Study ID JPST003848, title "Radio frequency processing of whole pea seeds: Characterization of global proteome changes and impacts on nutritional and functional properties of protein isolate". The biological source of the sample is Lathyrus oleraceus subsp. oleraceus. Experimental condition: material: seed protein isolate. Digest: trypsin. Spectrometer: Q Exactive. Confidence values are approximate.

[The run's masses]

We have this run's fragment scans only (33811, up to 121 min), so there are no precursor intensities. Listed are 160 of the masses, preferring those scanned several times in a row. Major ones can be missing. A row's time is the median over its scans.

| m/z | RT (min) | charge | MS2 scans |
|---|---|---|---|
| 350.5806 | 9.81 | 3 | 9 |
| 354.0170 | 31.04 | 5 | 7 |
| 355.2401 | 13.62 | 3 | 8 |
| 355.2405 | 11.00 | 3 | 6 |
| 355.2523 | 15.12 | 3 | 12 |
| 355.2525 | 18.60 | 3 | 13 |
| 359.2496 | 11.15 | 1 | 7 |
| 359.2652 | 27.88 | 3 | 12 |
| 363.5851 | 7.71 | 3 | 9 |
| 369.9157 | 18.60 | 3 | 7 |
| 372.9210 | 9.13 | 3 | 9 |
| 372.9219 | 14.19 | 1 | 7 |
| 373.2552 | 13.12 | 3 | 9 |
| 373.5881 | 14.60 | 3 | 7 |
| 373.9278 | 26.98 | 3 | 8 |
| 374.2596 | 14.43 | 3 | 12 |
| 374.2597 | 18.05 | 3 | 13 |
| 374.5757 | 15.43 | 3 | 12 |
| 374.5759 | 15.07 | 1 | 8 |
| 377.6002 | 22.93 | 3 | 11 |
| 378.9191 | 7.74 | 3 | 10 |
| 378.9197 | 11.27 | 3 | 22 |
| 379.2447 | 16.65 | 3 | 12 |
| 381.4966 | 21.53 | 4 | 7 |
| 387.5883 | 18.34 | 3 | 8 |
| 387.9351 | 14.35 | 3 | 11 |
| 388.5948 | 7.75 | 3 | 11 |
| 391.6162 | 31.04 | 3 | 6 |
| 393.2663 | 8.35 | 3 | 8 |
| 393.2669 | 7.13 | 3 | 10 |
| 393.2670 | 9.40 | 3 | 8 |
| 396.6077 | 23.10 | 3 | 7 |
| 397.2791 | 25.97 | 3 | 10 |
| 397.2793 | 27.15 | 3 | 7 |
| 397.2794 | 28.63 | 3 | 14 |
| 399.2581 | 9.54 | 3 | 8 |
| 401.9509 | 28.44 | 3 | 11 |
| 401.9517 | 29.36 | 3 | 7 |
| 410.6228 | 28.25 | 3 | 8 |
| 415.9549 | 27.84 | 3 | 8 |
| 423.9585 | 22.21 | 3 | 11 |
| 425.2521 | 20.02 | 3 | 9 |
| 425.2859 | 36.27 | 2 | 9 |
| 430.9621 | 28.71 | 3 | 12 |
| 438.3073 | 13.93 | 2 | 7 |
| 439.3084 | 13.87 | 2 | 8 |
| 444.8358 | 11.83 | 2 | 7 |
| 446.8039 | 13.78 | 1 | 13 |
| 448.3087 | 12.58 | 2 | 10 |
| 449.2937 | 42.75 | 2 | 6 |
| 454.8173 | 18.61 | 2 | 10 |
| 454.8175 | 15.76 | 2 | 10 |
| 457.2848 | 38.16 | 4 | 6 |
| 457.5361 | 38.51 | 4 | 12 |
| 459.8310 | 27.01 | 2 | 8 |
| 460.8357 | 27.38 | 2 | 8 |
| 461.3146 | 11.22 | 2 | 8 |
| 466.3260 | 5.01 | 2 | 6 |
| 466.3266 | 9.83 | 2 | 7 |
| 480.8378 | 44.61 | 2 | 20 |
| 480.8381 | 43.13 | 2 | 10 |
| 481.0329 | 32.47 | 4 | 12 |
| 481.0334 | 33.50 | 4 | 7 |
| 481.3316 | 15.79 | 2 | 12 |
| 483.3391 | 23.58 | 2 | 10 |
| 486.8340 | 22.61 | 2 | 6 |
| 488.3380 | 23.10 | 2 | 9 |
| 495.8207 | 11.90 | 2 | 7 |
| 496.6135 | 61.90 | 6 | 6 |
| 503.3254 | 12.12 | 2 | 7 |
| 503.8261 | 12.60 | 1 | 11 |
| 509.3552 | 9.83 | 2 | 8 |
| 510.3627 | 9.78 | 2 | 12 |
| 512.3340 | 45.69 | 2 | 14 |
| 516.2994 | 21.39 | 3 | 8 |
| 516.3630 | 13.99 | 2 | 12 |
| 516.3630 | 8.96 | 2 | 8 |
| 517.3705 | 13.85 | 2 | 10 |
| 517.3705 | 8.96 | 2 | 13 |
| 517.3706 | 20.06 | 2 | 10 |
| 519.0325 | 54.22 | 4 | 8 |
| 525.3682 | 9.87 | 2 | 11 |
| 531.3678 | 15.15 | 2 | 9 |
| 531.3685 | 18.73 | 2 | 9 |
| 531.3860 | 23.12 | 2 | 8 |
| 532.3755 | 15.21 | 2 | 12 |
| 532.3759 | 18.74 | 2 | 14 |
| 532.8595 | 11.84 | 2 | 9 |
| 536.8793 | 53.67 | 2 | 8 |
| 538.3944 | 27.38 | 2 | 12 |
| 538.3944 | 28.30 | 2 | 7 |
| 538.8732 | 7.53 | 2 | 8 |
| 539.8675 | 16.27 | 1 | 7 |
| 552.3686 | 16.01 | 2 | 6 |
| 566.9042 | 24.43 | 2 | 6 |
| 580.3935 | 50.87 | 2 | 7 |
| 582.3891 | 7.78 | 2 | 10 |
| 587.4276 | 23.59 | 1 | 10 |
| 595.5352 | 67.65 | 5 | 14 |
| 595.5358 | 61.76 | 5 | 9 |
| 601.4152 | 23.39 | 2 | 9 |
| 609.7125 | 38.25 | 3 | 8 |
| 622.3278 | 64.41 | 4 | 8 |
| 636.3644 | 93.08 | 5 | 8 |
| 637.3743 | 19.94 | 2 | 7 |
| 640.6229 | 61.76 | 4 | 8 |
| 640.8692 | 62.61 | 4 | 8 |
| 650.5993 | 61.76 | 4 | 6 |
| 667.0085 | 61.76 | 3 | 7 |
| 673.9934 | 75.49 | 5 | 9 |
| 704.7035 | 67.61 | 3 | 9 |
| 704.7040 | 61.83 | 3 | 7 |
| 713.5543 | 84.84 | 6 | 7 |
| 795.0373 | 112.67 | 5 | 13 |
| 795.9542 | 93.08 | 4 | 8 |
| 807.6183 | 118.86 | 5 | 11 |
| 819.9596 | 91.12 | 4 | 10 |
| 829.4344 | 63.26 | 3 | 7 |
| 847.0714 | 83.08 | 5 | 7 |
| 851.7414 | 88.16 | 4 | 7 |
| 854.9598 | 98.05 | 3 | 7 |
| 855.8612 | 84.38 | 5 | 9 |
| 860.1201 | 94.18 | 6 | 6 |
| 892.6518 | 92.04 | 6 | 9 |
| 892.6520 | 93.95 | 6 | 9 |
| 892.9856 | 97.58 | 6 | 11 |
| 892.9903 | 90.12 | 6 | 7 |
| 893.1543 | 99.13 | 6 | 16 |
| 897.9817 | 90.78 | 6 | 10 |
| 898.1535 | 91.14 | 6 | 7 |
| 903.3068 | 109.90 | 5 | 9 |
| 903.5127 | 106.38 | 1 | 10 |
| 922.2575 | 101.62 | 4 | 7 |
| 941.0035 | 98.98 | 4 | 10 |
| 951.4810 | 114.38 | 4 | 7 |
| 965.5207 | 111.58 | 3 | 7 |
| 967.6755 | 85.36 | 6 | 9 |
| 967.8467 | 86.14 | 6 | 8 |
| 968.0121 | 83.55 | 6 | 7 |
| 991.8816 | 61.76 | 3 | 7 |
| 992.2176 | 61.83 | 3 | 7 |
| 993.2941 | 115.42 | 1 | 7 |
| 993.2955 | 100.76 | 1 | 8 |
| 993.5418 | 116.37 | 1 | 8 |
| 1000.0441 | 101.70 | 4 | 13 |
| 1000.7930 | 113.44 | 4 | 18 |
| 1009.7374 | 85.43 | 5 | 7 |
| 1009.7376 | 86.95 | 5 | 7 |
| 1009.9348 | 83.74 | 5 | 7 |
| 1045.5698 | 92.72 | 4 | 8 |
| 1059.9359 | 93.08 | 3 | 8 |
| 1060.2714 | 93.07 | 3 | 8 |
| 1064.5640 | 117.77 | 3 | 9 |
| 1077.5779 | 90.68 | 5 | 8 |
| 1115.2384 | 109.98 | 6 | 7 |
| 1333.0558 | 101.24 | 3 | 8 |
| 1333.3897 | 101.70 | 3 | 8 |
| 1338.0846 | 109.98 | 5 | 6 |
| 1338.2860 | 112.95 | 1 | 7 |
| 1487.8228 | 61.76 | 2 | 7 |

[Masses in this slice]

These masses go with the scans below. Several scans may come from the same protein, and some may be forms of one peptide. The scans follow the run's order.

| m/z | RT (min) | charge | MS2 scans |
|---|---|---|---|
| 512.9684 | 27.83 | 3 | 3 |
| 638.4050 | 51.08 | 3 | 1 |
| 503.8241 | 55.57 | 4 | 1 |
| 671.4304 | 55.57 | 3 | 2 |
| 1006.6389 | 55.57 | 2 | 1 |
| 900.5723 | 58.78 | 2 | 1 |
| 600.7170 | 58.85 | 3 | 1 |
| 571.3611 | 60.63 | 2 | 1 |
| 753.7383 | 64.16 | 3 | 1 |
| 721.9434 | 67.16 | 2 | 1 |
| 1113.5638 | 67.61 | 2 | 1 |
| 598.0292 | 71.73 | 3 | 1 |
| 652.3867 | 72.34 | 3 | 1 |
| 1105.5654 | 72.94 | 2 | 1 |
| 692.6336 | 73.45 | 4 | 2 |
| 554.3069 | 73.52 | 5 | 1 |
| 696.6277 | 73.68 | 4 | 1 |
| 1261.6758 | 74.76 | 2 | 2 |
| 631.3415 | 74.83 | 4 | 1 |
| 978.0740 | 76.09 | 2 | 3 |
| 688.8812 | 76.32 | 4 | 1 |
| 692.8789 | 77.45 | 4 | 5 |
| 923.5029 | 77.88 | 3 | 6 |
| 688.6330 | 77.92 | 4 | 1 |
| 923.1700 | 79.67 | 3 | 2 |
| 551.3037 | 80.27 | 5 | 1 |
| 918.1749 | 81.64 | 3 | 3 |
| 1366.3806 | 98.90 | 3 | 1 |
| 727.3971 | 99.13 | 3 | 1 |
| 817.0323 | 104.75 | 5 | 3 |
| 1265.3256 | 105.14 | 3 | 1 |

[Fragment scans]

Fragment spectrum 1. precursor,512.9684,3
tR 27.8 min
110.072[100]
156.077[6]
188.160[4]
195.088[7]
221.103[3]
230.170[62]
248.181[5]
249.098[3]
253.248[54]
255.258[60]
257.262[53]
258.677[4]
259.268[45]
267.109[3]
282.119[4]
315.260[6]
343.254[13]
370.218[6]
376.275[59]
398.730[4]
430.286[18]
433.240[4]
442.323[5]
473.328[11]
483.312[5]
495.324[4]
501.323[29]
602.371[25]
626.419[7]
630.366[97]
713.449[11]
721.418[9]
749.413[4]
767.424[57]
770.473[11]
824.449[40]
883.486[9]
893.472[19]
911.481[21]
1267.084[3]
Candidate sequences:
- (+229.16)-LSAEHGSLHK(+229.16)	near certain, 99%
Peak assignments:
ion	m/z
immonium H	110.072
b4	630.366
whole tag	230.170
y1	376.275
b5	767.424
b6	824.449
b3	501.323
a4	602.371
b7	911.481
b7-H2O	893.472
b2	430.286
b1	343.254
y4	713.449
a3	473.328
y5	770.473
a7	883.486
y3	626.419
internal-HG	195.088
a1	315.260
b3-H2O	483.312
internal-HGS	282.119
y2-H2O	495.324
b5-H2O	749.413
internal-EH	267.109
internal-EH-H2O	249.098

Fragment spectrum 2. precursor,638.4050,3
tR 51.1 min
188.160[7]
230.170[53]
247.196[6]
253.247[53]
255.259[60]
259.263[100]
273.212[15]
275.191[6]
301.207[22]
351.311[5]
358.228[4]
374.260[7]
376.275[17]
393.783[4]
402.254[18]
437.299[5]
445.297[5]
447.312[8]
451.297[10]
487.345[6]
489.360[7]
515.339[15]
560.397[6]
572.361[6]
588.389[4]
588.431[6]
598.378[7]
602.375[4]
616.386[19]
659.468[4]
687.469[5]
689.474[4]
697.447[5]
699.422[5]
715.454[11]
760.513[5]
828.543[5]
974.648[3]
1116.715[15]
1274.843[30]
Candidate sequences:
- (+229.16)-K(+229.16)GGLSIISPPEK(+229.16)	likely, 70%
- other	long shot, 30%
Peak assignments:
ion	m/z
whole tag	230.170
y1	376.275
b5++	451.297
y4	699.422
y3	602.375

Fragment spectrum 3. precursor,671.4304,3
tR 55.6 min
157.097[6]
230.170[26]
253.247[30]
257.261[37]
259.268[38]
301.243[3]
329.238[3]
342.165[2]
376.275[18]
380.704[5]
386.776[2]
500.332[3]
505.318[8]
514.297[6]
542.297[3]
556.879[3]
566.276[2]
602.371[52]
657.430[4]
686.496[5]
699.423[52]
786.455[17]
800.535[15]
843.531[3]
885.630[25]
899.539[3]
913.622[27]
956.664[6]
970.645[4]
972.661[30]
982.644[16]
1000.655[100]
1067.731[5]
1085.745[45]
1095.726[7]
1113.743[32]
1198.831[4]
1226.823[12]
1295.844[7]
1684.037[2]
Candidate sequences:
- (+229.16)-VK(+229.16)GGLSIISPPEK(+229.16)	near certain, 99%
Peak assignments:
ion	m/z
b6	1000.655
y3	602.371
y4	699.423
a7	1085.745
b7	1113.743
a6	972.661
b5	913.622
whole tag	230.170
a5	885.630
y1	376.275
y5	786.455
b6-H2O	982.644
b4	800.535
b8	1226.823
y2	505.318
b9-H2O	1295.844
b7-H2O	1095.726
b2	686.496
a8	1198.831
b9++	657.430
b1	329.238
y6	899.539
a1	301.243
y12	1684.037

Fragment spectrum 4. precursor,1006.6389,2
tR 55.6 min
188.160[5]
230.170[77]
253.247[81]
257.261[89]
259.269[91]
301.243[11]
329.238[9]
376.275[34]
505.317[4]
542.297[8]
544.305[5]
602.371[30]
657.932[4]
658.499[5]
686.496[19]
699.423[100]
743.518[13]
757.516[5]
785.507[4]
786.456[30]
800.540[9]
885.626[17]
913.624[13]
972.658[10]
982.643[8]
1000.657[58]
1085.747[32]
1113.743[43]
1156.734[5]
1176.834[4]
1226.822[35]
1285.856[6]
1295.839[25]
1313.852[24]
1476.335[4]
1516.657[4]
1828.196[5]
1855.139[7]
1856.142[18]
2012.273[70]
Same neutral mass as scan 3, in a different charge state and at about the same time. The peaks in common include scan 3's b6, b7, b8, y1, y2, y3, y4 and y5.
Candidate sequences:
- (+229.16)-VK(+229.16)GGLSIISPPEK(+229.16)	near certain, 99%
Peak assignments:
ion	m/z
y4	699.423
whole tag	230.170
precursor	2012.273
b6	1000.657
b7	1113.743
b8	1226.822
y1	376.275
a7	1085.747
y3	602.371
y5	786.456
b9-H2O	1295.839
b9	1313.852
b2	686.496
a5	885.626
b3	743.518
b5	913.624
a1	301.243
a6	972.658
b4	800.540
b1	329.238
b6-H2O	982.643
a9	1285.856
a2	658.499
y2	505.317

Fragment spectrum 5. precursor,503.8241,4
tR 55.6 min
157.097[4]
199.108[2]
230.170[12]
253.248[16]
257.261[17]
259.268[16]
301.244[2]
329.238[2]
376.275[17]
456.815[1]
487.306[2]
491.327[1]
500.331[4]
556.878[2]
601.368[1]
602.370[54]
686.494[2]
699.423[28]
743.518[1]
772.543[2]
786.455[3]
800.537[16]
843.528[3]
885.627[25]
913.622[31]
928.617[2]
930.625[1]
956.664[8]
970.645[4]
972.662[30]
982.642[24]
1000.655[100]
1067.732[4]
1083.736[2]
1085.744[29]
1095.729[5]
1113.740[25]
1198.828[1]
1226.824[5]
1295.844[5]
Same neutral mass as scan 3, at another charge and at about the same time. Shared peaks include that scan's b5, b6, b7, b8, y1, y3, y4 and y5.
Candidate sequences:
- (+229.16)-VK(+229.16)GGLSIISPPEK(+229.16)	near certain, 99%
Peak assignments:
ion	m/z
b6	1000.655
y3	602.370
b5	913.622
a6	972.662
a7	1085.744
y4	699.423
a5	885.627
b7	1113.740
b6-H2O	982.642
y1	376.275
b4	800.537
whole tag	230.170
b7-H2O	1095.729
b9-H2O	1295.844
b8	1226.824
y5	786.455
y2-H2O	487.306
a4	772.543
b2	686.494
b1	329.238
a1	301.244
a8	1198.828
b3	743.518

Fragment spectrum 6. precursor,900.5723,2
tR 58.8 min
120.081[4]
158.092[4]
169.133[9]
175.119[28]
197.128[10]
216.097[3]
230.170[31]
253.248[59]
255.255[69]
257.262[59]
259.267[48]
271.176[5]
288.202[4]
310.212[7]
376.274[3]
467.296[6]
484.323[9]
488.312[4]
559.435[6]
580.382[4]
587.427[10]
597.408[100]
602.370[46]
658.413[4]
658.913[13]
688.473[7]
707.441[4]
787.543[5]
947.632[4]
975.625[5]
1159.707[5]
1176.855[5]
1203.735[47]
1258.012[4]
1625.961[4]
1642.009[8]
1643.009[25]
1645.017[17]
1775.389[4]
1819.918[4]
Candidate sequences:
- (+229.16)-K(+229.16)TVTSLDLPVLR	near certain, 99%
Peak assignments:
ion	m/z
y5	597.408
b7	1203.735
b7++	602.370
whole tag	230.170
y1	175.119
b8++	658.913
internal-PV	197.128
b1	587.427
internal-PV-CO	169.133
y4	484.323
internal-LPV	310.212
b2	688.473
a1	559.435
y4-NH3	467.296
y2-NH3	271.176
b3	787.543
b5	975.625
a5	947.632
y1-NH3	158.092
y5-NH3	580.382
b9++	707.441
y2	288.202

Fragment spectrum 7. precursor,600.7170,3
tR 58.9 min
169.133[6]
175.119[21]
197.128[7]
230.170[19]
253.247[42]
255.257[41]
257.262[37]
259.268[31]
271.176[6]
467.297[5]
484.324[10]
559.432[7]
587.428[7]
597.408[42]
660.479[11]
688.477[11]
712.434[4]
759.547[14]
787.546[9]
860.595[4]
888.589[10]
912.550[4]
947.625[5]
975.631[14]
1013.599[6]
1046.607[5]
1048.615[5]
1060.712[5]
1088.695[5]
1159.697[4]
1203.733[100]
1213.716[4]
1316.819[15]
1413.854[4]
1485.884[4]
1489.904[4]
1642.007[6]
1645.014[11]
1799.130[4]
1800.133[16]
Same neutral mass as scan 6, at another charge and at about the same time. The peaks in common include scan 6's b1, b2, b3, b5, b7, y1, y4 and y5.
Candidate sequences:
- (+229.16)-K(+229.16)TVTSLDLPVLR	near certain, 99%
Peak assignments:
ion	m/z
b7	1203.733
y5	597.408
y1	175.119
whole tag	230.170
precursor	1800.133
b8	1316.819
a3	759.547
b5	975.631
b2	688.477
a2	660.479
y4	484.324
b4	888.589
b3	787.546
internal-PV	197.128
a1	559.432
b1	587.428
internal-PV-CO	169.133
y9	1013.599
y2-NH3	271.176
y4-NH3	467.297
a5	947.625
a4	860.595
y6	712.434
y11	1213.716
y8	912.550

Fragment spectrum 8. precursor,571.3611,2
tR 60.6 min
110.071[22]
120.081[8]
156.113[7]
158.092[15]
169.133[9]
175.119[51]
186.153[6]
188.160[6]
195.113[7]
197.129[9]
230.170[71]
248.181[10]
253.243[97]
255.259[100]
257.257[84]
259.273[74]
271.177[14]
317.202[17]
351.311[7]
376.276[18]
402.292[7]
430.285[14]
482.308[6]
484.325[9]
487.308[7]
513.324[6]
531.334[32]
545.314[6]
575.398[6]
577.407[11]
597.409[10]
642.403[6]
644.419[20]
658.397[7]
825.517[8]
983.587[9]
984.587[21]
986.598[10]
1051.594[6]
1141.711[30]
Compared with scan 7, this peptide measures about 658.42 Da lighter. The peaks in common include scan 7's y1, y4 and y5. Shifted by that mass: scan 7's b5 to 317.202 (b1 here), b7 to 545.314 (b3 here), b8 to 658.397 (b4 here).
Candidate sequences:
- (+229.16)-SLDLPVLR	near certain, 99%
Peak assignments:
ion	m/z
whole tag	230.170
y1	175.119
precursor	1141.711
b1	317.202
y1-NH3	158.092
b2	430.285
y2-NH3	271.177
y5	597.409
y4	484.325
y7	825.517
a2	402.292
b4	658.397
b3	545.314

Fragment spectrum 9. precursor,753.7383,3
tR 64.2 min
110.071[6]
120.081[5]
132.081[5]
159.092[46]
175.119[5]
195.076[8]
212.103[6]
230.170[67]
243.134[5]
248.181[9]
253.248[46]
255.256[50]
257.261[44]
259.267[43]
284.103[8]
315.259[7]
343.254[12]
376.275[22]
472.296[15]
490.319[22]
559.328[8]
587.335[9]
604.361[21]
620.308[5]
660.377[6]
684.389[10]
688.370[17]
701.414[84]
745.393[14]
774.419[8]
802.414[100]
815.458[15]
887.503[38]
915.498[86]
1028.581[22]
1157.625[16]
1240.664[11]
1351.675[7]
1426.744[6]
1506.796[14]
Candidate sequences:
- (+229.16)-IESEGGLIETWNPNNK(+229.16)	near certain, 99%
Peak assignments:
ion	m/z
b6	802.414
b7	915.498
y4	701.414
whole tag	230.170
immonium W	159.092
a7	887.503
y1	376.275
y2	490.319
b8	1028.581
y3	604.361
b4	688.370
b9	1157.625
b2	472.296
y5	815.458
b5	745.393
b1	343.254
b10-H2O	1240.664
y4-NH3	684.389
y3-NH3	587.335
a6	774.419
b3	559.328
a1	315.259
internal-NP	212.103
a4	660.377
b11-H2O	1426.744
internal-IE	243.134

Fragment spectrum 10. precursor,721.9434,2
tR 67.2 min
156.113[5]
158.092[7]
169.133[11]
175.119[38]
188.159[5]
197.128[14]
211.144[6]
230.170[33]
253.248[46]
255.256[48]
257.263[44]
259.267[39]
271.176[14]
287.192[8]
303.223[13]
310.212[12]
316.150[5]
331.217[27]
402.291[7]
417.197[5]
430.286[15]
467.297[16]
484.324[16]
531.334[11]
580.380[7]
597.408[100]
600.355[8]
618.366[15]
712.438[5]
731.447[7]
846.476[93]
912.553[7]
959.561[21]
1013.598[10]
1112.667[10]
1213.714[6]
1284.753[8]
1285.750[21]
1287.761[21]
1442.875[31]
Compared with scan 8, the neutral mass is about 301.16 Da heavier. Recurring here: scan 8's y1, y4 and y5. Moved by the same mass: that scan's b1 to 618.366 (b4 here), b2 to 731.447 (b5 here), b3 to 846.476 (b6 here), b4 to 959.561 (b7 here).
Candidate sequences:
- (+229.16)-TVTSLDLPVLR	near certain, 99%
Peak assignments:
ion	m/z
y5	597.408
b6	846.476
y1	175.119
whole tag	230.170
precursor	1442.875
b1	331.217
b7	959.561
y4	484.324
y4-NH3	467.297
b4	618.366
b2	430.286
internal-PV	197.128
y2-NH3	271.176
a1	303.223
internal-LPV	310.212
b3	531.334
internal-PV-CO	169.133
y10	1112.667
y9	1013.598
b4-H2O	600.355
a2	402.291
y5-NH3	580.380
y8	912.553
b5	731.447
y1-NH3	158.092
internal-LP	211.144
y6	712.438
internal-SLD	316.150
internal-TSLD	417.197

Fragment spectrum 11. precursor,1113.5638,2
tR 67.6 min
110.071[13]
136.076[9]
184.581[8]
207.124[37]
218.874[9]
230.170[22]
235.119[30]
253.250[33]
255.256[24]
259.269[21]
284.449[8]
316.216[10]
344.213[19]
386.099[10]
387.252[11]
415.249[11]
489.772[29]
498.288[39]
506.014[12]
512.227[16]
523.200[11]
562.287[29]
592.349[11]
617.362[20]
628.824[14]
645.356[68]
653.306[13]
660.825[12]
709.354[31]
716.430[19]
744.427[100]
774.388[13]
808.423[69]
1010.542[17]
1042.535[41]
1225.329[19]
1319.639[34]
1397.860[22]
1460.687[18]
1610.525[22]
Candidate sequences:
- (+229.16)-NAM(+15.99)FVPHYNLNANSIIY	likely, 70%
- other	long shot, 30%
Peak assignments:
ion	m/z
b5-CH4SO	744.427
b5	808.423
b4-CH4SO	645.356
b7	1042.535
b3-CH4SO	498.288
b9	1319.639
b4	709.354
b3	562.287
whole tag	230.170
b1	344.213
internal-PHYN	512.227
immonium H	110.071
a2	387.252
b2	415.249
a1	316.216
immonium Y	136.076

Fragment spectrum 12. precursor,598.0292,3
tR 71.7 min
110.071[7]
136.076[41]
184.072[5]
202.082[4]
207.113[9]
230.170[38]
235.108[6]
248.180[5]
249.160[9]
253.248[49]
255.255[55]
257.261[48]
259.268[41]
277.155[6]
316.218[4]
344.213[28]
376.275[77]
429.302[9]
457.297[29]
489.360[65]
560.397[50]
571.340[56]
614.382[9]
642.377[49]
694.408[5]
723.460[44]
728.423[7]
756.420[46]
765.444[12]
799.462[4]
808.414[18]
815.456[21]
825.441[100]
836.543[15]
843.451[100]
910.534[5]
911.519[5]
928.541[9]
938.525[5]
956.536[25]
Candidate sequences:
- (+229.16)-NLNANSIIYALK(+229.16)	near certain, 99%
Peak assignments:
ion	m/z
b6	843.451
b6-H2O	825.441
y1	376.275
y2	489.360
b3	571.340
y3	560.397
b4	642.377
b5	756.420
y4	723.460
immonium Y	136.076
whole tag	230.170
b2	457.297
b1	344.213
b7	956.536
a6	815.456
y5	836.543
a7	928.541
internal-IY-CO	249.160
a2	429.302
internal-YA-CO	207.113
a4	614.382
a5	728.423
internal-IY	277.155
internal-YA	235.108
b7-H2O	938.525
internal-NS-H2O	184.072
internal-NS	202.082
a1	316.218

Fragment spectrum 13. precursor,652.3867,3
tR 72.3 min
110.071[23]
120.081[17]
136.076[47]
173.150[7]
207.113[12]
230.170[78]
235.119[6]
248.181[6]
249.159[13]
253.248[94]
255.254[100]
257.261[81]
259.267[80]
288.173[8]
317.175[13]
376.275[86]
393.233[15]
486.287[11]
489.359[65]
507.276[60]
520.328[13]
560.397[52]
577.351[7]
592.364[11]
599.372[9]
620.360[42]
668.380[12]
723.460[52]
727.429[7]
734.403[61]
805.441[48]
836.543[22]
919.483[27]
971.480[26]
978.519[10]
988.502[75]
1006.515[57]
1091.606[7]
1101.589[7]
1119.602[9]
Compared with scan 12, this peptide measures about 163.07 Da heavier. Shared peaks include that scan's y1, y2, y3, y4 and y5. Moved by the same mass: scan 12's b1 to 507.276 (b2 here), b2 to 620.360 (b3 here), b3 to 734.403 (b4 here), b4 to 805.441 (b5 here), b5 to 919.483 (b6 here).
Candidate sequences:
- (+229.16)-YNLNANSIIYALK(+229.16)	near certain, 99%
Peak assignments:
ion	m/z
y1	376.275
whole tag	230.170
b7-H2O	988.502
y2	489.359
b4	734.403
b2	507.276
b7	1006.515
y4	723.460
y3	560.397
b5	805.441
immonium Y	136.076
b3	620.360
b6	919.483
y5	836.543
b1	393.233
a3	592.364
a7	978.519
b8	1119.602
b8-H2O	1101.589
a8	1091.606

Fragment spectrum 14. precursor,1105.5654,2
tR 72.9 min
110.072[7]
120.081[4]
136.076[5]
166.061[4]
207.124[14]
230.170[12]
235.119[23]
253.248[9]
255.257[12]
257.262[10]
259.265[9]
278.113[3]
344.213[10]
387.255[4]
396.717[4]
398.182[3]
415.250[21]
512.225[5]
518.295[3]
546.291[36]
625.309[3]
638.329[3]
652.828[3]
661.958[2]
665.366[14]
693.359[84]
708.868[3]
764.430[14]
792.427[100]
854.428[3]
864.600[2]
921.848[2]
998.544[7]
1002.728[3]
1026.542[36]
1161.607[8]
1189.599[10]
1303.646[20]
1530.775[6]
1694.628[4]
Candidate sequences:
- (+229.16)-NAMFVPHYNLNANSIIY	near certain, 99%
Peak assignments:
ion	m/z
b5	792.427
b4	693.359
b7	1026.542
b3	546.291
internal-PH	235.119
b2	415.250
b9	1303.646
a4	665.366
internal-PH-CO	207.124
a5	764.430
whole tag	230.170
b1	344.213
b8	1189.599
a8	1161.607
immonium H	110.072
a7	998.544
b11	1530.775
internal-PHYN	512.225
immonium Y	136.076
a2	387.255
immonium F	120.081
internal-YN	278.113
a3	518.295
internal-PHYNL	625.309
internal-PHY	398.182
b10++	708.868

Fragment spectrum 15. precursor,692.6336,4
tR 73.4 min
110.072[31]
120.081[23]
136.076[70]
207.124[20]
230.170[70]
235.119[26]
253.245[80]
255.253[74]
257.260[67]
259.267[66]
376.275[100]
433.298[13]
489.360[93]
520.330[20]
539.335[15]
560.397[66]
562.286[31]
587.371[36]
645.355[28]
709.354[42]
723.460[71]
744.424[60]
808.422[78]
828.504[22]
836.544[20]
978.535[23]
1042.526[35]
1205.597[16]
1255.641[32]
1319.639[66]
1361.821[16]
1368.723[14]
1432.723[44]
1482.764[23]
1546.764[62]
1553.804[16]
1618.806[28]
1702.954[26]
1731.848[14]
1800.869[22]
Compared with scan 13, this peptide measures about 812.37 Da heavier. The peaks in common include that scan's y1, y2, y3, y4 and y5. Shifted by that mass: scan 13's b1 to 1205.597 (b8 here), b2 to 1319.639 (b9 here), b3 to 1432.723 (b10 here), b4 to 1546.764 (b11 here), b6 to 1731.848 (b13 here).
Candidate sequences:
- (+229.16)-NAM(+15.99)FVPHYNLNANSIIYALK(+229.16)	near certain, 99%
Peak assignments:
ion	m/z
y1	376.275
y2	489.360
b5	808.422
y4	723.460
immonium Y	136.076
whole tag	230.170
y3	560.397
b9	1319.639
b11	1546.764
b5-CH4SO	744.424
b10	1432.723
b4	709.354
b7	1042.526
b9-CH4SO	1255.641
immonium H	110.072
b3	562.286
b4-CH4SO	645.355
internal-PH	235.119
b11-CH4SO	1482.764
immonium F	120.081
b7-CH4SO	978.535
b14-H2O	1800.869
internal-PH-CO	207.124
y5	836.544
b8	1205.597
b12-CH4SO	1553.804
b10-CH4SO	1368.723
b13	1731.848

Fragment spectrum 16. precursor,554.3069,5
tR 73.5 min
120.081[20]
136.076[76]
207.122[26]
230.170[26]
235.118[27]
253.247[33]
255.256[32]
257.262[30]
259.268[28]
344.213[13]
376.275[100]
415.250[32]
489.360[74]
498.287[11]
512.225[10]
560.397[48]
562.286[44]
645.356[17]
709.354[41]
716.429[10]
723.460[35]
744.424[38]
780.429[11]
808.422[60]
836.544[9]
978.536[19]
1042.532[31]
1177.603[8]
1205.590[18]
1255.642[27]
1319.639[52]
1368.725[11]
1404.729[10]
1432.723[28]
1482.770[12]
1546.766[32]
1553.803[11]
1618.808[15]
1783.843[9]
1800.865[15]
Same neutral mass as scan 15, at another charge and at about the same time. Recurring here: that scan's b9, b10, b11, y1, y2, y3, y4 and y5.
Candidate sequences:
- (+229.16)-NAM(+15.99)FVPHYNLNANSIIYALK(+229.16)	near certain, 99%
Peak assignments:
ion	m/z
y1	376.275
immonium Y	136.076
y2	489.360
b5	808.422
b9	1319.639
y3	560.397
b3	562.286
b4	709.354
b5-CH4SO	744.424
y4	723.460
b11	1546.766
b2	415.250
b7	1042.532
b10	1432.723
internal-PH	235.118
b9-CH4SO	1255.642
internal-PH-CO	207.122
whole tag	230.170
immonium F	120.081
b7-CH4SO	978.536
b8	1205.590
b4-CH4SO	645.356
b14-H2O	1800.865
b1	344.213
b11-CH4SO	1482.770
a5	780.429
b12-CH4SO	1553.803
b3-CH4SO	498.287
b10-CH4SO	1368.725
y11-NH3++	716.429
a10	1404.729
internal-PHYN	512.225
y5	836.544
a8	1177.603

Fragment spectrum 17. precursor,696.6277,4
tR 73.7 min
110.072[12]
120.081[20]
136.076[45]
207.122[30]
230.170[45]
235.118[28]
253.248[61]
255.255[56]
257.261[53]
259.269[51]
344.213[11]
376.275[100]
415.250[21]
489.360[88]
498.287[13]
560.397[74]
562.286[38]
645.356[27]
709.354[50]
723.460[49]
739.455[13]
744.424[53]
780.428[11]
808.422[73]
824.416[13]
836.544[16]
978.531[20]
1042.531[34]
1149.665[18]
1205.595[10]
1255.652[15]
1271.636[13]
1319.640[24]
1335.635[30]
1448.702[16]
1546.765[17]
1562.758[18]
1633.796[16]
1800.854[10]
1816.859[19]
Candidate sequences: no peptide assigned

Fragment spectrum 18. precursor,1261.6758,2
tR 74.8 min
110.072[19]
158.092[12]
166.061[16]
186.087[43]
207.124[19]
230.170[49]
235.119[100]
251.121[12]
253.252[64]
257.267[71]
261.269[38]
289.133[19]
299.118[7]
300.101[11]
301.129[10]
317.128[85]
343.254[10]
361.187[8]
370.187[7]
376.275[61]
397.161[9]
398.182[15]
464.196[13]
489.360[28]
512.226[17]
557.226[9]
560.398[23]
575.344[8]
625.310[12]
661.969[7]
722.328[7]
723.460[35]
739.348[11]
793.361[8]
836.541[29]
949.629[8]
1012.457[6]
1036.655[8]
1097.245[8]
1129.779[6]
Relative to scan 16, this peptide measures about 245.16 Da lighter. Recurring here: that scan's y1, y2, y3, y4 and y5. Shifted by that mass: scan 16's b3 to 317.128, b4 to 464.196.
Candidate sequences:
- NAMFVPHYNLNANSIIYALK(+229.16)	near certain, 99%
Peak assignments:
ion	m/z
internal-PH	235.119
b3	317.128
y1	376.275
whole tag	230.170
b2	186.087
y4	723.460
y5	836.541
y2	489.360
y3	560.398
a3	289.133
internal-PH-CO	207.124
immonium H	110.072
internal-PHYN	512.226
internal-PHY	398.182
b4	464.196
a2	158.092
internal-PHYNL	625.310
b3-NH3	300.101
internal-PHYNLN	739.348
internal-HY	301.129
y6	949.629
y7	1036.655
b3-H2O	299.118

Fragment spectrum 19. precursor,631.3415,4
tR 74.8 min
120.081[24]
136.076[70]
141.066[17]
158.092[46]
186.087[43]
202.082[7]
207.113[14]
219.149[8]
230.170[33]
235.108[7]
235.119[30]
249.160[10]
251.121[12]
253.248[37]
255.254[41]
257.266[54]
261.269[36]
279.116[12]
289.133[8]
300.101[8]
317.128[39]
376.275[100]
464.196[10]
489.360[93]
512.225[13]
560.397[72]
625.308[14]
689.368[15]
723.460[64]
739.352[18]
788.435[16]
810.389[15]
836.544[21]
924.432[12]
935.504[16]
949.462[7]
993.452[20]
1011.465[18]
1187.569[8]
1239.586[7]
Same neutral mass as scan 18, in a different charge state and at about the same time. Recurring here: scan 18's b2, b3, b4, y1, y2, y3, y4 and y5.
Candidate sequences:
- NAMFVPHYNLNANSIIYALK(+229.16)	very likely, 90%
Peak assignments:
ion	m/z
y1	376.275
y2	489.360
y3	560.397
immonium Y	136.076
y4	723.460
a2	158.092
b2	186.087
b3	317.128
whole tag	230.170
internal-PH	235.119
immonium F	120.081
y5	836.544
internal-PHYNLN	739.352
internal-PHYNL	625.308
internal-YA-CO	207.113
internal-PHYN	512.225
internal-MF-CO	251.121
internal-MF	279.116
b4	464.196
b3-NH3	300.101
b10	1187.569
a3	289.133
internal-NS	202.082
internal-YA	235.108

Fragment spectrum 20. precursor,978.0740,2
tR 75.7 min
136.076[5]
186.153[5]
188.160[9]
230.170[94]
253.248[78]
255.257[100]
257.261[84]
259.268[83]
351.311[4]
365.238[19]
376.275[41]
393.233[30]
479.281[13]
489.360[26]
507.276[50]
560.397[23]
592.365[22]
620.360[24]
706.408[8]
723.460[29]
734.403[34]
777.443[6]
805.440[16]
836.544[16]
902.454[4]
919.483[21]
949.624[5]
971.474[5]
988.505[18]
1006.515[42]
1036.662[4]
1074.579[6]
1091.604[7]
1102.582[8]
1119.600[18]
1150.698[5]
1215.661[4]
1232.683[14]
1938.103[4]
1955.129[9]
Same neutral mass as scan 13, at another charge, but 3 min later. Shared peaks include that scan's b6, b7, b8, y1, y2, y3, y4 and y5.
Candidate sequences:
- (+229.16)-YNLNANSIIYALK(+229.16)	near certain, 99%
Peak assignments:
ion	m/z
whole tag	230.170
b2	507.276
b7	1006.515
y1	376.275
b4	734.403
b1	393.233
y4	723.460
y2	489.360
b3	620.360
y3	560.397
a3	592.365
b6	919.483
a1	365.238
b7-H2O	988.505
b8	1119.600
b5	805.440
y5	836.544
b9	1232.683
a2	479.281
precursor	1955.129
a4	706.408
b8-NH3	1102.582
a8	1091.604
a5	777.443
immonium Y	136.076
y6	949.624
y8	1150.698
b9-NH3	1215.661
y7	1036.662
b6-NH3	902.454

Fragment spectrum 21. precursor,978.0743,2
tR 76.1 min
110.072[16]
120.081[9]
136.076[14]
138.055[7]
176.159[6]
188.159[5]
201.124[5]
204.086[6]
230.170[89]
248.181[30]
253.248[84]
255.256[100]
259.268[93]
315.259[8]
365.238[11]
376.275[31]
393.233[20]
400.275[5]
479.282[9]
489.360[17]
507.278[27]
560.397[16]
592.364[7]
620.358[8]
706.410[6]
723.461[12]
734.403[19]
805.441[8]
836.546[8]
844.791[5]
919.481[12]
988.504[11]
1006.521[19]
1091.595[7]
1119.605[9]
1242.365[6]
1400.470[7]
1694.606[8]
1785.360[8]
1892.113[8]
Same precursor as scan 20 and at about the same time. Shared peaks include scan 20's b6, b7, b8, y1, y2, y3, y4 and y5.
Candidate sequences:
- (+229.16)-YNLNANSIIYALK(+229.16)	near certain, 99%
Peak assignments:
ion	m/z
whole tag	230.170
y1	376.275
b2	507.278
b1	393.233
b4	734.403
b7	1006.521
y2	489.360
y3	560.397
immonium Y	136.076
y4	723.461
b6	919.481
a1	365.238
b7-H2O	988.504
b8	1119.605
a2	479.282
y5	836.546
b3	620.358
b5	805.441
a3	592.364
a4	706.410

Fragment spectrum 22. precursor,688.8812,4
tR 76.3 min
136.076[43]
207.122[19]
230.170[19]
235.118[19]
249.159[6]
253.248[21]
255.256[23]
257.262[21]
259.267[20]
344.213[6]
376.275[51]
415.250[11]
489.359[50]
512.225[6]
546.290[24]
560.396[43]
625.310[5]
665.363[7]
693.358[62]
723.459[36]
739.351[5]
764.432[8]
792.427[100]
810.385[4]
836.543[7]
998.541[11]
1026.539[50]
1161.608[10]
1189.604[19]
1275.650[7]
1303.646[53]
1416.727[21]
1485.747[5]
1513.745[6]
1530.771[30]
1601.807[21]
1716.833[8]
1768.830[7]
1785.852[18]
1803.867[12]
Relative to scan 18, this peptide measures about 230.16 Da heavier. Recurring here: scan 18's y1, y2, y3, y4 and y5.
Candidate sequences:
- (+229.16)-NAMFVPHYNLNAN(+0.98)SIIYALK(+229.16)	toss-up, 50%
- (+229.16)-NAMFVPHYNLNANSIIYALK(+229.16) as its M+1 isotope	toss-up, 45%
Peak assignments (top candidate):
ion	m/z
b5	792.427
b4	693.358
b9	1303.646
y1	376.275
b7	1026.539
y2	489.359
immonium Y	136.076
y3	560.396
y4	723.459
b11	1530.771
b3	546.290
b10	1416.727
b12	1601.807
b8	1189.604
whole tag	230.170
internal-PH-CO	207.122
internal-PH	235.118
b14-H2O	1785.852
b14	1803.867
a7	998.541
b2	415.250
a8	1161.608
b13	1716.833
a5	764.432
a4	665.363
y5	836.543
a9	1275.650
internal-PHYN	512.225
b11-NH3	1513.745
b1	344.213
internal-PHYNL	625.310
internal-PHYNLN	739.351

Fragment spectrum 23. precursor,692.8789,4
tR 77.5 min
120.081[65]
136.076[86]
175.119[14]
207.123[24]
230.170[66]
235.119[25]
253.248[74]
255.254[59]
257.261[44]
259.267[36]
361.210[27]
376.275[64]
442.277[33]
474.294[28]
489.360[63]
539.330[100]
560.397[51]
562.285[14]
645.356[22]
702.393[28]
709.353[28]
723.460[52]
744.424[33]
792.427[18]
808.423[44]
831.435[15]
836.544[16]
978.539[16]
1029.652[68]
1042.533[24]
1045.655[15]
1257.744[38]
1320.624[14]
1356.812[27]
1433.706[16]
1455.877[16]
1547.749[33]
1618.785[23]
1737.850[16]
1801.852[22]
Compared with scan 15, this peptide measures about 0.98 Da heavier. The peaks in common include scan 15's b4, b5, b7, y1, y2, y3, y4 and y5. Shifted by that mass: that scan's b9 to 1320.624, b10 to 1433.706, b11 to 1547.749.
Candidate sequences:
- (+229.16)-NAM(+15.99)FVPHYN(+0.98)LNANSIIYALK(+229.16)	very likely, 95%
Peak assignments:
ion	m/z
immonium Y	136.076
whole tag	230.170
immonium F	120.081
y1	376.275
y2	489.360
y4	723.460
y3	560.397
b5	808.423
b11	1547.749
b5-CH4SO	744.424
b4	709.353
internal-PH	235.119
b7	1042.533
internal-PH-CO	207.123
b12	1618.785
b14-H2O	1801.852
b4-CH4SO	645.356
b7-CH4SO	978.539
y5	836.544
b10	1433.706
b3	562.285
b9	1320.624

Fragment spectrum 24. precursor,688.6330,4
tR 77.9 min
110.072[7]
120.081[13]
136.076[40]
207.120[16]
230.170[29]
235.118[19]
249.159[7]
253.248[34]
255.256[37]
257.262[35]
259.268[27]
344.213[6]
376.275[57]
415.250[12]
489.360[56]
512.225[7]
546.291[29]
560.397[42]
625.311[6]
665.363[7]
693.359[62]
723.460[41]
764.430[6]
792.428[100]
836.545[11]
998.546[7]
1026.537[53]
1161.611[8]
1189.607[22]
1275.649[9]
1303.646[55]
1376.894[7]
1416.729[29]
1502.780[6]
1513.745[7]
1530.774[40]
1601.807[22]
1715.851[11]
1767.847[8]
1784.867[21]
Against scan 18, this peptide measures about 229.17 Da heavier. Shared peaks include scan 18's y1, y2, y3, y4 and y5. Moved by the same mass: that scan's b2 to 415.250, b3 to 546.291, b4 to 693.359.
Candidate sequences:
- (+229.16)-NAMFVPHYNLNANSIIYALK(+229.16)	near certain, 99%
Peak assignments:
ion	m/z
b5	792.428
b4	693.359
y1	376.275
y2	489.360
b9	1303.646
b7	1026.537
y3	560.397
y4	723.460
immonium Y	136.076
b11	1530.774
b10	1416.729
b3	546.291
whole tag	230.170
b12	1601.807
b8	1189.607
b14-H2O	1784.867
internal-PH	235.118
immonium F	120.081
b2	415.250
b13	1715.851
y5	836.545
a9	1275.649
a8	1161.611
immonium H	110.072
a7	998.546
b11-NH3	1513.745
a4	665.363
internal-PHYN	512.225
b1	344.213
a11	1502.780
a5	764.430
internal-PHYNL	625.311

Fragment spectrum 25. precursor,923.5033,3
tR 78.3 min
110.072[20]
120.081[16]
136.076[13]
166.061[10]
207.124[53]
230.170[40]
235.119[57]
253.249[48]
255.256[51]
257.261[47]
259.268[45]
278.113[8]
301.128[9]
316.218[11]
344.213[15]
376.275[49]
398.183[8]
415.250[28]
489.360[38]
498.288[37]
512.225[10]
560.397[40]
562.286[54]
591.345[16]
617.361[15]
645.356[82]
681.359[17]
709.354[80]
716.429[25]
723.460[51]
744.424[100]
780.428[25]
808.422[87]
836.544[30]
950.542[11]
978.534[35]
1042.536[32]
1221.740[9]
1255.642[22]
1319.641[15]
Candidate sequences:
- (+229.16)-NAM(+15.99)FVPHYNLNANSIIYALK(+229.16) as its M+1 isotope	toss-up, 50%
- (+229.16)-NAM(+15.99)FVPHYNLN(+0.98)ANSIIYALK(+229.16)	long shot, 35%
- other	long shot, 15%
Peak assignments (top candidate):
ion	m/z
b5-CH4SO	744.424
b5	808.422
b4-CH4SO	645.356
b4	709.354
internal-PH	235.119
b3	562.286
internal-PH-CO	207.124
y4	723.460
y1	376.275
y3	560.397
whole tag	230.170
y2	489.360
b3-CH4SO	498.288
b7-CH4SO	978.534
b7	1042.536
y5	836.544
b2	415.250
a5	780.428
y11-NH3++	716.429
b9-CH4SO	1255.642
immonium H	110.072
a4	681.359
immonium F	120.081
b1	344.213
b9	1319.641
immonium Y	136.076
a1	316.218
internal-PHYN	512.225
y9	1221.740
internal-HY	301.128
internal-PHY	398.183
internal-YN	278.113

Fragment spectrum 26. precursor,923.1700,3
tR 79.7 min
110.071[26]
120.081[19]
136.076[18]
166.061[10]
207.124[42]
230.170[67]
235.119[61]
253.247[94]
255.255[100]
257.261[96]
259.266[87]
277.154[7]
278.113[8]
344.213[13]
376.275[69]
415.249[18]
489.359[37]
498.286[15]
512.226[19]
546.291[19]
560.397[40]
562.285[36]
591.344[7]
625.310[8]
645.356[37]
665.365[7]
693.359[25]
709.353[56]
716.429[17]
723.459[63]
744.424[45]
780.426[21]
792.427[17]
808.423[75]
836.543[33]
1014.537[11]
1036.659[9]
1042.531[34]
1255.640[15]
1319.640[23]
Same neutral mass as scan 16, at another charge, but 6 min later. Shared peaks include scan 16's b5, b7, b9, y1, y2, y3, y4 and y5.
Candidate sequences:
- (+229.16)-NAM(+15.99)FVPHYNLNANSIIYALK(+229.16)	near certain, 99%
Peak assignments:
ion	m/z
b5	808.423
y1	376.275
whole tag	230.170
y4	723.459
internal-PH	235.119
b4	709.353
b5-CH4SO	744.424
internal-PH-CO	207.124
y3	560.397
b4-CH4SO	645.356
y2	489.359
b3	562.285
b7	1042.531
y5	836.543
immonium H	110.071
b9	1319.640
a5	780.426
immonium F	120.081
internal-PHYN	512.226
immonium Y	136.076
b2	415.249
y11-NH3++	716.429
b9-CH4SO	1255.640
b3-CH4SO	498.286
b1	344.213
a7	1014.537
y7	1036.659
internal-PHYNL	625.310
internal-YN	278.113
internal-IY	277.154

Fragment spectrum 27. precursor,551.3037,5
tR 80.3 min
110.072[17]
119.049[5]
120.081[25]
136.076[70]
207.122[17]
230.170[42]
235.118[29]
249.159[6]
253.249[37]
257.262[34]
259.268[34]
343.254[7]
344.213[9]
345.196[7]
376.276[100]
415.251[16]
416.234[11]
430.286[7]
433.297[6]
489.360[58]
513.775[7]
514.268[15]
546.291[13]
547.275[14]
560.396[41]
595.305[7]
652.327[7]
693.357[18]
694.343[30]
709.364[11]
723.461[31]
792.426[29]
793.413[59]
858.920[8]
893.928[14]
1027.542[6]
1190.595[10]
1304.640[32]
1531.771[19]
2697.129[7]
Candidate sequences:
- (+229.16)-N(+0.98)AMFVPHYNLNANSIIYALK(+229.16)	toss-up, 45%
- (+229.16)-NAMFVPHYN(+0.98)LNANSIIYALK(+229.16)	long shot, 35%
- (+229.16)-NAMFVPHYNLN(+0.98)ANSIIYALK(+229.16)	long shot, 10%
- other	long shot, 10%
Peak assignments (top candidate):
ion	m/z
y1	376.276
immonium Y	136.076
b5	793.413
y2	489.360
whole tag	230.170
y3	560.396
b9	1304.640
y4	723.461
b4	694.343
internal-PH	235.118
immonium F	120.081
b11	1531.771
immonium H	110.072
b7++	514.268
b3	547.275
b14-NH3++	893.928
b10++	709.364
b2	416.234
b8	1190.595
b13++	858.920
b1	345.196

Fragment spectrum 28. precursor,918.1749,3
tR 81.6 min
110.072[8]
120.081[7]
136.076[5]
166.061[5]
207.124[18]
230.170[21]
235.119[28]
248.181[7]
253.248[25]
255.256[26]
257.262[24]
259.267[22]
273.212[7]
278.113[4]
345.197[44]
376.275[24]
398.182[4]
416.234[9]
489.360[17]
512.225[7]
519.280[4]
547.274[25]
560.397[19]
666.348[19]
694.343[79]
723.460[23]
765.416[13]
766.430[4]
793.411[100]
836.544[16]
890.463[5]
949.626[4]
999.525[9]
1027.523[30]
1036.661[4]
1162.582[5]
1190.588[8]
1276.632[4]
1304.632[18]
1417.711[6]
Compared with scan 24, the neutral mass is about 1.00 Da heavier. Recurring here: that scan's y1, y2, y3, y4 and y5. Moved by the same mass: that scan's b4 to 694.343, b5 to 793.411, b7 to 1027.523, b8 to 1190.588, b9 to 1304.632.
Candidate sequences:
- (+229.16)-N(+0.98)AMFVPHYNLNANSIIYALK(+229.16)	near certain, 99%
Peak assignments:
ion	m/z
b5	793.411
b4	694.343
b1	345.197
b7	1027.523
internal-PH	235.119
b3	547.274
y1	376.275
y4	723.460
whole tag	230.170
y3	560.397
a4	666.348
internal-PH-CO	207.124
b9	1304.632
y2	489.360
y5	836.544
a5	765.416
b2	416.234
a7	999.525
immonium H	110.072
b8	1190.588
internal-PHYN	512.225
immonium F	120.081
b10	1417.711
immonium Y	136.076
b6	890.463
y6	949.626
y7	1036.661
a9	1276.632
internal-PHY	398.182
a3	519.280
internal-YN	278.113

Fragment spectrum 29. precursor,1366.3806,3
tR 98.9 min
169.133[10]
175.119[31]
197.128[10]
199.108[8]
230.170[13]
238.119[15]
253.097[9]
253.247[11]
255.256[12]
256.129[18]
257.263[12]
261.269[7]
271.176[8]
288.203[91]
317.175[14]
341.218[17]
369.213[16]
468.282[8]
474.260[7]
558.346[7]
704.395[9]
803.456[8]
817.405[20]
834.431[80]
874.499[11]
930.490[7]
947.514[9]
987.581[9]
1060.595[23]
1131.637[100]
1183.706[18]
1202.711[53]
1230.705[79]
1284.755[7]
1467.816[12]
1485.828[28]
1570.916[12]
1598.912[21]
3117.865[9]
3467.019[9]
Candidate sequences:
- (+229.16)-FREGDIIAVPTGIVFWM(+15.99)YNDQDTPVIAVSLTDIR	very likely, 90%
Peak assignments:
ion	m/z
b8	1131.637
y2	288.203
b5	834.431
b9	1230.705
a9	1202.711
y1	175.119
b12	1485.828
b7	1060.595
b13	1598.912
b5-NH3	817.405
y11	1183.706
internal-PTG	256.129
internal-AVPT	369.213
internal-PTG-H2O	238.119
whole tag	230.170
a13	1570.916
b12-H2O	1467.816
y8	874.499
internal-VP	197.128
internal-VP-CO	169.133
y6	704.395
b6	947.514
y9	987.581
internal-PT	199.108
internal-PTGIV	468.282
y7	803.456
y2-NH3	271.176
b6-NH3	930.490
b6++	474.260
y12	1284.755

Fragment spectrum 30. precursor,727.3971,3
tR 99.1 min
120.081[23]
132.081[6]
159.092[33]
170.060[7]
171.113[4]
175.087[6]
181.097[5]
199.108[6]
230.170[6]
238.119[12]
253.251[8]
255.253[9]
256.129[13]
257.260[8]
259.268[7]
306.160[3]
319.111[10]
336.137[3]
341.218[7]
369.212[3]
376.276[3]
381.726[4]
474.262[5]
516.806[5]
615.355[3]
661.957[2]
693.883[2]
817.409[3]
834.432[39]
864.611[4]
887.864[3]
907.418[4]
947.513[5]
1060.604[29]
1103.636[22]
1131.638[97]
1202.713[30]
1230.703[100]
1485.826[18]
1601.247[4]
Relative to scan 29, this peptide measures about 1916.95 Da lighter. Recurring here: that scan's b5, b6, b6++, b7, b8, b9 and b12.
Candidate sequences:
- (+229.16)-FREGDIIAVPTGIVFWM	very likely, 90%
Peak assignments:
ion	m/z
b9	1230.703
b8	1131.638
b5	834.432
immonium W	159.092
a9	1202.713
b7	1060.604
immonium F	120.081
a8	1103.636
b12	1485.826
internal-PTG	256.129
internal-PTG-H2O	238.119
internal-PT	199.108
whole tag	230.170
internal-PT-H2O	181.097
b6++	474.262
b6	947.513
internal-AV	171.113
y2	336.137
internal-AVPT	369.212
b5-NH3	817.409

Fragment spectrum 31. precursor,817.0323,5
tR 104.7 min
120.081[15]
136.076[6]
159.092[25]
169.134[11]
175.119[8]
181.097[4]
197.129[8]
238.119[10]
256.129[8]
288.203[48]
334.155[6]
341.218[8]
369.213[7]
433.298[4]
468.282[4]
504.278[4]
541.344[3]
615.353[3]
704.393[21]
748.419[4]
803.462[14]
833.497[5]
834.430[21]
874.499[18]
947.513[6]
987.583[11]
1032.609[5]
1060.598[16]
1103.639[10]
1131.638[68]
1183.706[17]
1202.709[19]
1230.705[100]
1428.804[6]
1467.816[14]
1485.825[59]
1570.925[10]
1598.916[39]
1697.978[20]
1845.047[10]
Relative to scan 29, this peptide measures about 15.99 Da lighter. Recurring here: scan 29's b13, y1, y2, y6, y7, y8, y9 and y11.
Candidate sequences:
- (+229.16)-FREGDIIAVPTGIVFWMYNDQDTPVIAVSLTDIR	near certain, 99%
Peak assignments:
ion	m/z
b9	1230.705
b8	1131.638
b12	1485.825
y2	288.203
b13	1598.916
immonium W	159.092
b5	834.430
y6	704.393
b14	1697.978
a9	1202.709
y8	874.499
y11	1183.706
b7	1060.598
immonium F	120.081
b12-H2O	1467.816
y7	803.462
y9	987.583
internal-VP-CO	169.134
a13	1570.925
internal-PTG-H2O	238.119
b15	1845.047
a8	1103.639
y1	175.119
internal-VP	197.129
internal-PTG	256.129
internal-AVPT	369.213
b11	1428.804
immonium Y	136.076
b6	947.513
internal-FW	334.155
a7	1032.609
internal-PTGIV	468.282
y4	504.278
internal-PTGIVF	615.353

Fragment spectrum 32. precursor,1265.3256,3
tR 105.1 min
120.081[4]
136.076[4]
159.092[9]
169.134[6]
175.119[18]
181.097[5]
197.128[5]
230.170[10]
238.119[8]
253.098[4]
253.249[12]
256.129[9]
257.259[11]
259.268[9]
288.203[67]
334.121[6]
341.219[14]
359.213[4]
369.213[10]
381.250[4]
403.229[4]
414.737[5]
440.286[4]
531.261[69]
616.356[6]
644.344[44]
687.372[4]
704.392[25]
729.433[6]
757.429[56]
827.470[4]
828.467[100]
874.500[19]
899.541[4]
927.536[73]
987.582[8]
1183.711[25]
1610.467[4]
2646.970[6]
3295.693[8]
Relative to scan 29, the neutral mass is about 303.16 Da lighter. The peaks in common include scan 29's y1, y2, y6, y8, y9 and y11. Shifted by that mass: that scan's b5 to 531.261 (b3 here), b6 to 644.344 (b4 here), b7 to 757.429 (b5 here), b8 to 828.467 (b6 here), b9 to 927.536 (b7 here).
Candidate sequences:
- (+229.16)-EGDIIAVPTGIVFWM(+15.99)YNDQDTPVIAVSLTDIR	very likely, 90%
Peak assignments:
ion	m/z
b6	828.467
b7	927.536
b3	531.261
y2	288.203
b5	757.429
b4	644.344
y6	704.392
y11	1183.711
y8	874.500
y1	175.119
internal-AVPT	369.213
whole tag	230.170
internal-PTG	256.129
immonium W	159.092
y9	987.582
internal-PTG-H2O	238.119
a5	729.433
internal-WM(+15.99)	334.121
internal-VP-CO	169.134
internal-VP	197.128
internal-IAVP	381.250
y3	403.229
immonium Y	136.076
a7	899.541
immonium F	120.081
y6-NH3	687.372
b1	359.213

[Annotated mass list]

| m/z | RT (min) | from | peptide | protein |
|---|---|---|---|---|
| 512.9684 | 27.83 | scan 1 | (+229.16)-LSAEHGSLHK(+229.16) | LEGA2 (or a close relative) |
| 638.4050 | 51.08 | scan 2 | (+229.16)-K(+229.16)GGLSIISPPEK(+229.16) (uncertain) | LEGA2 (or a close relative), if the peptide is right |
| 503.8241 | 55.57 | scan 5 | (+229.16)-VK(+229.16)GGLSIISPPEK(+229.16) | LEGA2 (or a close relative) |
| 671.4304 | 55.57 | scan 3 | (+229.16)-VK(+229.16)GGLSIISPPEK(+229.16) | LEGA2 (or a close relative) |
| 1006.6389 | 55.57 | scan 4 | (+229.16)-VK(+229.16)GGLSIISPPEK(+229.16) | LEGA2 (or a close relative) |
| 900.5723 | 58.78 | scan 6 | (+229.16)-K(+229.16)TVTSLDLPVLR | LEGA2 (or a close relative) |
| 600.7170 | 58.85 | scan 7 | (+229.16)-K(+229.16)TVTSLDLPVLR | LEGA2 (or a close relative) |
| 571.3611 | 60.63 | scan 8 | (+229.16)-SLDLPVLR | LEGA2 (or a close relative) |
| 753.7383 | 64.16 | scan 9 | (+229.16)-IESEGGLIETWNPNNK(+229.16) | LEGA2 (or a close relative) |
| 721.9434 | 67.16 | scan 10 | (+229.16)-TVTSLDLPVLR | LEGA2 (or a close relative) |
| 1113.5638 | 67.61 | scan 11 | (+229.16)-NAM(+15.99)FVPHYNLNANSIIY (uncertain) | LEGA2 (or a close relative), if the peptide is right |
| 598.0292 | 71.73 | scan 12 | (+229.16)-NLNANSIIYALK(+229.16) | LEGA2 (or a close relative) |
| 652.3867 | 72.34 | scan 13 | (+229.16)-YNLNANSIIYALK(+229.16) | LEGA2 (or a close relative) |
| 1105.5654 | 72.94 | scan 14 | (+229.16)-NAMFVPHYNLNANSIIY | LEGA2 (or a close relative) |
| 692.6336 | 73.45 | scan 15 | (+229.16)-NAM(+15.99)FVPHYNLNANSIIYALK(+229.16) | LEGA2 (or a close relative) |
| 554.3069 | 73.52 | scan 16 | (+229.16)-NAM(+15.99)FVPHYNLNANSIIYALK(+229.16) | LEGA2 (or a close relative) |
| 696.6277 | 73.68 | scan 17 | unknown | - |
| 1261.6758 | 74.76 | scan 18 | NAMFVPHYNLNANSIIYALK(+229.16) | LEGA2 (or a close relative) |
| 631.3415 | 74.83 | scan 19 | NAMFVPHYNLNANSIIYALK(+229.16) | LEGA2 (or a close relative) |
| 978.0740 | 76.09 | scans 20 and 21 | (+229.16)-YNLNANSIIYALK(+229.16) | LEGA2 (or a close relative) |
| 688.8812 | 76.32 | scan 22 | (+229.16)-NAMFVPHYNLNAN(+0.98)SIIYALK(+229.16) (uncertain) | LEGA2 (or a close relative) |
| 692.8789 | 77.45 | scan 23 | (+229.16)-NAM(+15.99)FVPHYN(+0.98)LNANSIIYALK(+229.16) | LEGA2 (or a close relative) |
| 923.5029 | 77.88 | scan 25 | (+229.16)-NAM(+15.99)FVPHYNLNANSIIYALK(+229.16) as its M+1 isotope (uncertain) | LEGA2 (or a close relative) |
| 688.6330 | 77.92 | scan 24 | (+229.16)-NAMFVPHYNLNANSIIYALK(+229.16) | LEGA2 (or a close relative) |
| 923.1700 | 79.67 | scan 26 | (+229.16)-NAM(+15.99)FVPHYNLNANSIIYALK(+229.16) | LEGA2 (or a close relative) |
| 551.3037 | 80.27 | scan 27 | (+229.16)-N(+0.98)AMFVPHYNLNANSIIYALK(+229.16) (site uncertain) | LEGA2 (or a close relative) |
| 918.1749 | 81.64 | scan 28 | (+229.16)-N(+0.98)AMFVPHYNLNANSIIYALK(+229.16) | LEGA2 (or a close relative) |
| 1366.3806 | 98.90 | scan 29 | (+229.16)-FREGDIIAVPTGIVFWM(+15.99)YNDQDTPVIAVSLTDIR | LEGA2 (or a close relative) |
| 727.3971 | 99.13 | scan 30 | (+229.16)-FREGDIIAVPTGIVFWM | LEGA2 (or a close relative) |
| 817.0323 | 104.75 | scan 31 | (+229.16)-FREGDIIAVPTGIVFWMYNDQDTPVIAVSLTDIR | LEGA2 (or a close relative) |
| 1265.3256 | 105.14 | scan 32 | (+229.16)-EGDIIAVPTGIVFWM(+15.99)YNDQDTPVIAVSLTDIR | LEGA2 (or a close relative) |

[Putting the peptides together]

- Scans 1, 3, 4, 5, 6, 7, 8, 9, 10, 12, 13, 14, 15, 16, 18, 19, 20, 21, 22, 23, 24, 25, 26, 27, 28, 29, 30, 31 and 32: 13 peptides of Legumin A2 (LEGA2, P15838). These scans cover residues 46-61, 136-169, 250-262, 367-378 and 382-411 of its 520 residues. Each could also come from a close relative. Scans 2 and 11 may belong here too.